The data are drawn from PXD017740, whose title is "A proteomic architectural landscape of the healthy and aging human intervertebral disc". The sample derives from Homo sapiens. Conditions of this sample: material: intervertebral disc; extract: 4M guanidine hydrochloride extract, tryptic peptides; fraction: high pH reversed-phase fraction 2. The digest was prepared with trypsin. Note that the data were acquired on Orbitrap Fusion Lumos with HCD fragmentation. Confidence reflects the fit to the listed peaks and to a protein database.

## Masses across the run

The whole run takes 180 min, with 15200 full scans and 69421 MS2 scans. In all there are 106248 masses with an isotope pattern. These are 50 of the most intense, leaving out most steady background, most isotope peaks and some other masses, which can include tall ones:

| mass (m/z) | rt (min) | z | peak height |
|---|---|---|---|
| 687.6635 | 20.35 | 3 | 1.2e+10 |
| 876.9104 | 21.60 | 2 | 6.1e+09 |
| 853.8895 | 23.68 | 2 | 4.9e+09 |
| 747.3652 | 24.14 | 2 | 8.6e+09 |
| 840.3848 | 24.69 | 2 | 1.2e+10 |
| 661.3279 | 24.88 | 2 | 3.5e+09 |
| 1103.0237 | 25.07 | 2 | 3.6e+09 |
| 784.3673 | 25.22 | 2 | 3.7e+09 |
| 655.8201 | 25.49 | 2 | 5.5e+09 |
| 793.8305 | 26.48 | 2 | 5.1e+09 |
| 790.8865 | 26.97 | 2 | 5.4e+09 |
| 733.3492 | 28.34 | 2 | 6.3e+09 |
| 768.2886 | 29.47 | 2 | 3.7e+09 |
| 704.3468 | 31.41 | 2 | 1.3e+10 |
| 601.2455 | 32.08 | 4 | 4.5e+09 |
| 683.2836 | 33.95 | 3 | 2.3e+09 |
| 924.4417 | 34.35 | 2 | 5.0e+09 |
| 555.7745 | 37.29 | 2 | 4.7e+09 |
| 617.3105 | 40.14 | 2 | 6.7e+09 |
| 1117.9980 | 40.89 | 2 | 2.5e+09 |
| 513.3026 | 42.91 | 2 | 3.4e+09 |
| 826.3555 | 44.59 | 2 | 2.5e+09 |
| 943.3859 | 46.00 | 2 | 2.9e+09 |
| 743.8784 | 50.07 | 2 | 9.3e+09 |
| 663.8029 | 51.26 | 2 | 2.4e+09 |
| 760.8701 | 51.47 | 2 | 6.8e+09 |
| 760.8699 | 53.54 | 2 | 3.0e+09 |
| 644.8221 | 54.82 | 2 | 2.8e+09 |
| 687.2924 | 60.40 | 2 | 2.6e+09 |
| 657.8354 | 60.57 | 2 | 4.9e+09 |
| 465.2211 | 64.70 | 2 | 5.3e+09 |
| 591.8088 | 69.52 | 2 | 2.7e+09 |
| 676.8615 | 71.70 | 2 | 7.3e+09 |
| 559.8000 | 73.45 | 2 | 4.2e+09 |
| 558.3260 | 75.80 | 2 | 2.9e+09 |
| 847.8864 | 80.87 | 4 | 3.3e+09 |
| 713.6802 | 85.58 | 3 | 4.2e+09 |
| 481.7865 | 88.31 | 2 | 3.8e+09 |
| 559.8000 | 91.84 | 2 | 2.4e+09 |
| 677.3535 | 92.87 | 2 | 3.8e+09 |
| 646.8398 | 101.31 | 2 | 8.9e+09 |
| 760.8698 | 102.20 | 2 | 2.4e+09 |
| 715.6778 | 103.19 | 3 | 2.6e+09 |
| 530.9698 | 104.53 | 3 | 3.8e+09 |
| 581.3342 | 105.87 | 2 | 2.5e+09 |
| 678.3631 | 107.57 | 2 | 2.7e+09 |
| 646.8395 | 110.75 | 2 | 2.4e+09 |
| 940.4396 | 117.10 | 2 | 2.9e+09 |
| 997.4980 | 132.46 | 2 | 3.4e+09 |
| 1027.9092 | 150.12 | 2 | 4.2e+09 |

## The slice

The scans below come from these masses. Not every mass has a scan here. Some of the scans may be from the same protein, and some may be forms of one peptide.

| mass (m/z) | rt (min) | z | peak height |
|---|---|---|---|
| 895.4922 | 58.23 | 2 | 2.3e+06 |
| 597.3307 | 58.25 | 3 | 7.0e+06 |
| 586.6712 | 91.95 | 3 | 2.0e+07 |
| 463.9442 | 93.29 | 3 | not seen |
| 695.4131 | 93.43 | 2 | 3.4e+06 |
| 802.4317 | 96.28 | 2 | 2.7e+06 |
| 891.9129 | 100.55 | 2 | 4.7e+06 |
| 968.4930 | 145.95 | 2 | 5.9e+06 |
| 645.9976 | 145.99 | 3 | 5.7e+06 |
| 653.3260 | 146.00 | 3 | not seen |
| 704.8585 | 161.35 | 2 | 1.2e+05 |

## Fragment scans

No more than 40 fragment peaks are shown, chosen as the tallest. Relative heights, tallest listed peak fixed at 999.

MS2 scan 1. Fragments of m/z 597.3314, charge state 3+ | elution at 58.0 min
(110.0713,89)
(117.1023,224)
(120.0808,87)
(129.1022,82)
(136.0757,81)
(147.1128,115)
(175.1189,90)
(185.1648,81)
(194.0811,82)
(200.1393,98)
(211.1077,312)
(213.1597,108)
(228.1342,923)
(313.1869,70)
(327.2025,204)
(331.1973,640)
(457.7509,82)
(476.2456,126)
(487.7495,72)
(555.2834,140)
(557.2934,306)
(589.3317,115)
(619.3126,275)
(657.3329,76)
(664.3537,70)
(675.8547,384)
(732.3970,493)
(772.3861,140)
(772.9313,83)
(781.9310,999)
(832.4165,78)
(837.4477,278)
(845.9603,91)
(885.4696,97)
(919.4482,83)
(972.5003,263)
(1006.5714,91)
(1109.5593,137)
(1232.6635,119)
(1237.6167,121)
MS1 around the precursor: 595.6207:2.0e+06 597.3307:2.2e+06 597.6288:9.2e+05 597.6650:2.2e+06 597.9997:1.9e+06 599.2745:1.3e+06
Peptide candidates:
  VQVLLGAHSLSQPEPSK, confident, 99%
From: Complement factor D (CFD, P00746)
Ions assigned: y1 (147.1128), y3 (331.1973), y5 (557.2934), y7 (772.3861), y8 (885.4696), y9 (972.5003), y10 (1109.5593), y10(2+) (555.2834), y12 (1237.6167), y12(2+) (619.3126), y13(2+) (675.8547), y14(2+) (732.3970), y15(2+) (781.9310), y16(2+) (845.9603), b2 (228.1342), b3 (327.2025), y1-H2O (129.1022), y3-H2O (313.1869), y15-H2O(2+) (772.9313), y16-NH3(2+) (837.4477), b2-NH3 (211.1077), a2 (200.1393), internal VL-CO (185.1648), internal VL (213.1597), H immonium (110.0713)

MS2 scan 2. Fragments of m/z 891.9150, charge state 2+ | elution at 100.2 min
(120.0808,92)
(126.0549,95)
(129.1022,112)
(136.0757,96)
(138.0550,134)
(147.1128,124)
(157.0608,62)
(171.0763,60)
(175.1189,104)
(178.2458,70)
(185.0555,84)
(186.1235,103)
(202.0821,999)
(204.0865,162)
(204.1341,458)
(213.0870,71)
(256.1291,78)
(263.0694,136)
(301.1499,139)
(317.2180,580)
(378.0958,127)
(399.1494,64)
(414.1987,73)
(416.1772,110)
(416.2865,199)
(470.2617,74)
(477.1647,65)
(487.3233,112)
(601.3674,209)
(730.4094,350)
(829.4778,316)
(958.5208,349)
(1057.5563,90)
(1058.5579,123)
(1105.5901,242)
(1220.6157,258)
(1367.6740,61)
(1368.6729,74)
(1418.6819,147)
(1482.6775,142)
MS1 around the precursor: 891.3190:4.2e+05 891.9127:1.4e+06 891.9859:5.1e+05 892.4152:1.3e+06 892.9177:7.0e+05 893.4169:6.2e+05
Peptide candidates:
  SNVDM[Oxidation]DFEVENAVLGK, confident, 99%
From: Coagulation factor XIII A chain (F13A1, P00488)
Ions assigned: y1 (147.1128), y2 (204.1341), y3 (317.2180), y4 (416.2865), y5 (487.3233), y6 (601.3674), y7 (730.4094), y8 (829.4778), y9 (958.5208), y10 (1105.5901), y11 (1220.6157), y13 (1482.6775), b2 (202.0821), b3 (301.1499), b4 (416.1772), y1-H2O (129.1022), y2-H2O (186.1235), y13-CH4SO (1418.6819), b2-NH3 (185.0555), b4-NH3 (399.1494), internal DM[Oxidation] (263.0694), internal DM[Oxidation]D (378.0958), internal VENA (414.1987), internal VDM[Oxidation]D (477.1647), F immonium (120.0808)

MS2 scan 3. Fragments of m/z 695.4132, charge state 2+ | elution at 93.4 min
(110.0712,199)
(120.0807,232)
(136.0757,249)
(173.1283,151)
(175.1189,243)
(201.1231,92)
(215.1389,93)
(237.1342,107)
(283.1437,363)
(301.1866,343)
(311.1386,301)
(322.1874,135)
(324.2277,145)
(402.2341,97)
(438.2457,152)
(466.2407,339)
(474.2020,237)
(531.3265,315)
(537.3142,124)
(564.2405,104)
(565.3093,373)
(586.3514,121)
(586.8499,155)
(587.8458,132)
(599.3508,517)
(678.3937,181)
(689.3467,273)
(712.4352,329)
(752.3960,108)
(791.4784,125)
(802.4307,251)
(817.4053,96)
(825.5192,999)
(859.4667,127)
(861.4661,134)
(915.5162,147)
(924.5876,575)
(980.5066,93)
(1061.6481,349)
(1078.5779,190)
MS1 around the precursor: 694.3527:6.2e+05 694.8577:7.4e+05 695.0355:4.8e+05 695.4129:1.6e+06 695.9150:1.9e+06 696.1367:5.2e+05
Peptide candidates:
  SLQHVLLPVLDR, confident, 99%
From: Complement factor D (CFD, P00746)
Ions assigned: y1 (175.1189), y5 (599.3508), y6 (712.4352), y7 (825.5192), y8 (924.5876), y9 (1061.6481), y9(2+) (531.3265), b2 (201.1231), b4 (466.2407), b5 (565.3093), b6 (678.3937), b7 (791.4784), y10-H2O(2+) (586.3514), a2 (173.1283), a3 (301.1866), a4 (438.2457), a5 (537.3142), internal HV (237.1342), internal LLP (324.2277), H immonium (110.0712), y10-H2O(2+) isotope (586.8499)

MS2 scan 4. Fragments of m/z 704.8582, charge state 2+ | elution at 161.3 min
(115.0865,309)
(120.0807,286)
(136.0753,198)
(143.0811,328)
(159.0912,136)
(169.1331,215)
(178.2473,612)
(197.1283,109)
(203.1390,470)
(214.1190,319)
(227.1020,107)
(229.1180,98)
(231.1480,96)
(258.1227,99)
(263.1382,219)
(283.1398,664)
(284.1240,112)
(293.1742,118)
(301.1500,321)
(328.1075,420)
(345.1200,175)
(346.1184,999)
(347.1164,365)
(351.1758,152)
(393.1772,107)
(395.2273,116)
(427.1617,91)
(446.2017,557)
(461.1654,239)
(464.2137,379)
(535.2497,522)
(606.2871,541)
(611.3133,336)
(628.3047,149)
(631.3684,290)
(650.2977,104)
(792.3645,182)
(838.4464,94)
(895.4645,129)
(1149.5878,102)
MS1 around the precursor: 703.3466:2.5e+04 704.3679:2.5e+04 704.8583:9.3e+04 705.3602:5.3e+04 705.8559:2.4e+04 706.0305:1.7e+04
Peptide candidates:
  [Carbamyl]-VASYAAWIDSVLA, fairly confident, 90%
From: Complement factor D (CFD, P00746)
Ions assigned: y2 (203.1390), b1 (143.0811), b2 (214.1190), b3 (301.1500), b4 (464.2137), b5 (535.2497), b6 (606.2871), b7 (792.3645), b3-H2O (283.1398), b4-H2O (446.2017), a1 (115.0865), internal ID (229.1180), internal AW (258.1227), internal ASYA (393.1772), Y immonium (136.0753), W immonium (159.0912)

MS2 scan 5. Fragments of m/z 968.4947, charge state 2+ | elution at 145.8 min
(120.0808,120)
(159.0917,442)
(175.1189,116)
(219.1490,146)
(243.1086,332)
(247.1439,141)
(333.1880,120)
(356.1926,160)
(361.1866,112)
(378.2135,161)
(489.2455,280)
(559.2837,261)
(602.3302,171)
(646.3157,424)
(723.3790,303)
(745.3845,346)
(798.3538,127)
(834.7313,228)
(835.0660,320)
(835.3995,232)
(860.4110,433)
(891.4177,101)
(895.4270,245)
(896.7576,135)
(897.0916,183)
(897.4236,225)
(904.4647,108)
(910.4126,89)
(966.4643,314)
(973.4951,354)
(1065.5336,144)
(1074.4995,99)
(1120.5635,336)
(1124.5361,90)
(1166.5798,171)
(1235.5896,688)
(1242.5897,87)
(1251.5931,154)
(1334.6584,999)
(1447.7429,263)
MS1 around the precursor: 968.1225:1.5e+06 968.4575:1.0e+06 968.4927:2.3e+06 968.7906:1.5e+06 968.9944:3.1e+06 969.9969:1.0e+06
Peptide candidates:
  FVNQIVDFLDVSPEGTR, confident, 99%
From: Matrilin-4 (MATN4, O95460)
Ions assigned: y1 (175.1189), y3 (333.1880), y5 (559.2837), y6 (646.3157), y7 (745.3845), y8 (860.4110), y9 (973.4951), y10 (1120.5635), y11 (1235.5896), y12 (1334.6584), y13 (1447.7429), b2 (247.1439), b3 (361.1866), b4 (489.2455), b5 (602.3302), a2 (219.1490), internal NQ (243.1086), internal NQI (356.1926), F immonium (120.0808)

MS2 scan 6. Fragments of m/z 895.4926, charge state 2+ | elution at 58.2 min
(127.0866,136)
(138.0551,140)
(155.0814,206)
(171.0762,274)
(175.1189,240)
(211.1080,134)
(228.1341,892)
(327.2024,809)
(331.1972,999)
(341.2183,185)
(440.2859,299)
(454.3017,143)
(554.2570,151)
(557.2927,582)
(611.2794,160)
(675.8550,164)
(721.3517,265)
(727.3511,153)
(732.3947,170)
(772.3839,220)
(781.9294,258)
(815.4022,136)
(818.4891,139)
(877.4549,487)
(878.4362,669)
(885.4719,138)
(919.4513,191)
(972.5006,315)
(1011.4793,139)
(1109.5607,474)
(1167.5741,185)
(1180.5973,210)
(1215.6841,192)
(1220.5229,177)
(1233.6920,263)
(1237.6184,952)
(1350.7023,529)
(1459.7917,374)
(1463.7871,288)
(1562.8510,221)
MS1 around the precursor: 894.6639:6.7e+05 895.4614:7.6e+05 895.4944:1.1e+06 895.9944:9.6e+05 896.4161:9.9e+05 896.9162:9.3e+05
Same neutral mass as scan 1, in a different charge state and at about the same time. Shared peaks include scan 1's y7, y8, y9, y10, y12, y13(2+), y14(2+) and y15(2+).
Peptide candidates:
  VQVLLGAHSLSQPEPSK, confident, 99%
From: Complement factor D (CFD, P00746)
Ions assigned: y3 (331.1972), y5 (557.2927), y7 (772.3839), y8 (885.4719), y9 (972.5006), y10 (1109.5607), y11 (1180.5973), y12 (1237.6184), y13 (1350.7023), y13(2+) (675.8550), y14 (1463.7871), y14(2+) (732.3947), y15 (1562.8510), y15(2+) (781.9294), b2 (228.1341), b3 (327.2024), b4 (440.2859), b8 (818.4891), b12 (1233.6920), b14 (1459.7917), b2-NH3 (211.1080), b12-H2O (1215.6841), internal QVL (341.2183), internal QVLL (454.3017)

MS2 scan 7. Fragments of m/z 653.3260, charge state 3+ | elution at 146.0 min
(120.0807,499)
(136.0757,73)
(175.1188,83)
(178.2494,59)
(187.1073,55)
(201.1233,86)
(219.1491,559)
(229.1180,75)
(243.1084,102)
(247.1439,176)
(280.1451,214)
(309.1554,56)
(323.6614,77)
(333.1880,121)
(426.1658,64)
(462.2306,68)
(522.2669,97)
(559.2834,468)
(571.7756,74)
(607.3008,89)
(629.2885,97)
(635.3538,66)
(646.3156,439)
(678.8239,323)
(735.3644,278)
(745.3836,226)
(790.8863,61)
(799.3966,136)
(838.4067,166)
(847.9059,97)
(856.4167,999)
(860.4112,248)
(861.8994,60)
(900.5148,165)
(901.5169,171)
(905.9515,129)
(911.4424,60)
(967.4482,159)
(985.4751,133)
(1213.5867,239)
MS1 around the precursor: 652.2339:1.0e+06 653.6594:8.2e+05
Against scan 5, this peptide measures about 21.98 Da heavier. The peaks in common include that scan's b2, y1, y3, y5, y6, y7 and y8.
Peptide candidates:
  FVNQIVDFLDVSPEGTR and a sodium ion in place of a proton (+21.982 Da), position not fixed by the fragments, fairly confident, 90%
From: Matrilin-4 (MATN4, O95460)
Ions assigned: y1 (175.1188), y3 (333.1880), y4 (462.2306), y5 (559.2834), y5(2+) (280.1451), y6 (646.3156), y6(2+) (323.6614), y7 (745.3836), y8 (860.4112), y11(2+) (629.2885), y12(2+) (678.8239), y13(2+) (735.3644), y14(2+) (799.3966), y15(2+) (856.4167), y16(2+) (905.9515), b2 (247.1439), b7 (838.4067), b8 (985.4751), b10 (1213.5867), y14-NH3(2+) (790.8863), y15-NH3(2+) (847.9059), a2 (219.1491), internal VS (187.1073), internal LD-CO (201.1233), internal LD (229.1180), internal NQ (243.1084), F immonium (120.0807)

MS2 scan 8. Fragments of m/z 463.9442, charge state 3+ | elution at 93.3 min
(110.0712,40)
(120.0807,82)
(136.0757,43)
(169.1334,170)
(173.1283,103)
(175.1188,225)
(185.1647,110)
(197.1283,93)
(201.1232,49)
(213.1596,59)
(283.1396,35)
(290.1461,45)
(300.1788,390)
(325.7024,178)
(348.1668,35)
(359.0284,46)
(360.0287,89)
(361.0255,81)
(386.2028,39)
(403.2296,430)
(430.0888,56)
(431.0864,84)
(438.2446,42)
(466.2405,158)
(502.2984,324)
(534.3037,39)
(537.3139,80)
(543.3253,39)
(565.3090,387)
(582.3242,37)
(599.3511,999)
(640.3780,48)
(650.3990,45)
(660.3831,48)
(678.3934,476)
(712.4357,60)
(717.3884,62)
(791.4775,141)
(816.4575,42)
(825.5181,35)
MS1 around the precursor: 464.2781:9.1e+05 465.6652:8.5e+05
Same neutral mass as scan 3, in a different charge state and at about the same time. The peaks in common include scan 3's b4, b5, b6, b7, y1, y5, y6 and y7.
Peptide candidates:
  SLQHVLLPVLDR, confident, 99%
From: Complement factor D (CFD, P00746)
Ions assigned: y1 (175.1188), y2 (290.1461), y3 (403.2296), y4 (502.2984), y5 (599.3511), y5(2+) (300.1788), y6 (712.4357), y7 (825.5181), b2 (201.1232), b4 (466.2405), b5 (565.3090), b6 (678.3934), b7 (791.4775), y3-NH3 (386.2028), y5-NH3 (582.3242), b6-H2O (660.3831), a2 (173.1283), a4 (438.2446), a5 (537.3139), a6 (650.3990), internal PV-CO (169.1334), internal VL-CO (185.1647), internal PV (197.1283), internal VL (213.1596), H immonium (110.0712)

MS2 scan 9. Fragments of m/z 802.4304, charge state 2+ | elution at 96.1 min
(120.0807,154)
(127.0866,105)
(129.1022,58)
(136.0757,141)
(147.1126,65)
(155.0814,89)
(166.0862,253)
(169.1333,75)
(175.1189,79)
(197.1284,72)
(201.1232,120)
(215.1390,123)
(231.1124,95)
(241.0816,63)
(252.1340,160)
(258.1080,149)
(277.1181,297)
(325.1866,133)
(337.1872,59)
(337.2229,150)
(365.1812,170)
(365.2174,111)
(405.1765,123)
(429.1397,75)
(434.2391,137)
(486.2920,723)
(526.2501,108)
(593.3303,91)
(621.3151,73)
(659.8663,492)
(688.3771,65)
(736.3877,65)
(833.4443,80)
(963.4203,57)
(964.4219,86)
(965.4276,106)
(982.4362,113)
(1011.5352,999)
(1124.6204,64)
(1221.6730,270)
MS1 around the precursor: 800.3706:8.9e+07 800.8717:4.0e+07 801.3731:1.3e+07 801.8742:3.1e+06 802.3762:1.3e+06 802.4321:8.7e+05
Peptide candidates:
  EVGPPLPQ[Deamidated]EAVPLQ[Deamidated]K, fairly confident, 90%
From: Extracellular matrix protein 1 (ECM1, Q16610)
Ions assigned: y1 (147.1126), y4 (486.2920), y9 (1011.5352), y10 (1124.6204), y11 (1221.6730), y12(2+) (659.8663), y13(2+) (688.3771), b6 (593.3303), y1-H2O (129.1022), b4-H2O (365.1812), a2 (201.1232), internal GP-CO (127.0866), internal GP (155.0814), internal VP-CO (169.1333), internal VP (197.1284), internal GPP (252.1340), internal GPPL (365.2174), internal PQ[Deamidated]EAV (526.2501)

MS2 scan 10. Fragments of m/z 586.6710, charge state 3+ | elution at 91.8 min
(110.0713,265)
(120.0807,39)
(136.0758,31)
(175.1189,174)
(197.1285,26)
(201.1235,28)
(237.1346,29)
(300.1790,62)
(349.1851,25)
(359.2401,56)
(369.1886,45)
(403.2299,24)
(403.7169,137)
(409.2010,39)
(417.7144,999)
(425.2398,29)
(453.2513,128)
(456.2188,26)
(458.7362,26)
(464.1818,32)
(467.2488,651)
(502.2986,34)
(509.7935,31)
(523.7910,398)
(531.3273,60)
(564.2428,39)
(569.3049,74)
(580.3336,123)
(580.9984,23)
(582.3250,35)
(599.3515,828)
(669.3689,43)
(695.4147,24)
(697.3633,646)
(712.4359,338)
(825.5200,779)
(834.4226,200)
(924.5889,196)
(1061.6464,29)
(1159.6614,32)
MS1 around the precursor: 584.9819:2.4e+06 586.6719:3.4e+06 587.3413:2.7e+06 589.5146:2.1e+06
Relative to scan 3, this peptide measures about 368.18 Da heavier. Recurring here: scan 3's y1, y5, y6, y7, y8, y9 and y9(2+). Moved by the same mass: that scan's b2 to 569.3049 (b5 here), b4 to 834.4226 (b7 here), b7 to 1159.6614 (b10 here).
Peptide candidates:
  RPDSLQHVLLPVLDR, confident, 99%
From: Complement factor D (CFD, P00746)
Ions assigned: y1 (175.1189), y3 (403.2299), y4 (502.2986), y5 (599.3515), y5(2+) (300.1790), y6 (712.4359), y7 (825.5200), y8 (924.5889), y9 (1061.6464), y9(2+) (531.3273), y12(2+) (695.4147), b3 (369.1886), b4 (456.2188), b5 (569.3049), b6 (697.3633), b6(2+) (349.1851), b7 (834.4226), b7(2+) (417.7144), b8(2+) (467.2488), b9(2+) (523.7910), b10 (1159.6614), b10(2+) (580.3336), y5-NH3 (582.3250), b2-NH3 (237.1346), b7-NH3(2+) (409.2010), b8-NH3(2+) (458.7362), a6 (669.3689), parent-NH3(3+) (580.9984), internal PV (197.1285), internal SL (201.1235), internal PVLD (425.2398), H immonium (110.0713)

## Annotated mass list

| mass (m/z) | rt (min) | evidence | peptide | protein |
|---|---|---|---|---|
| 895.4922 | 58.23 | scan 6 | VQVLLGAHSLSQPEPSK | CFD |
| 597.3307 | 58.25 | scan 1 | VQVLLGAHSLSQPEPSK | CFD |
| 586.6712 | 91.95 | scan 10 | RPDSLQHVLLPVLDR | CFD |
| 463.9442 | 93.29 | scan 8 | SLQHVLLPVLDR | CFD |
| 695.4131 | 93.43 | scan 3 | SLQHVLLPVLDR | CFD |
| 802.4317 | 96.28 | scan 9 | EVGPPLPQ[Deamidated]EAVPLQ[Deamidated]K | ECM1 |
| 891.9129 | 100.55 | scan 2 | SNVDM[Oxidation]DFEVENAVLGK | F13A1 |
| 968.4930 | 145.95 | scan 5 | FVNQIVDFLDVSPEGTR | MATN4 |
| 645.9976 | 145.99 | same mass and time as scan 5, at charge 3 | FVNQIVDFLDVSPEGTR | MATN4 |
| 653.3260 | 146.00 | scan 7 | FVNQIVDFLDVSPEGTR plus a sodium ion in place of a proton (+21.982 Da), site not determined | MATN4 |
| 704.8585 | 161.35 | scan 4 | [Carbamyl]-VASYAAWIDSVLA | CFD |

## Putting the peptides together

- Scans 1, 3, 4, 6, 8 and 10: 4 peptides of Complement factor D (CFD, P00746). These scans cover residues 76-92, 162-176 and 241-253 of its 253 residues.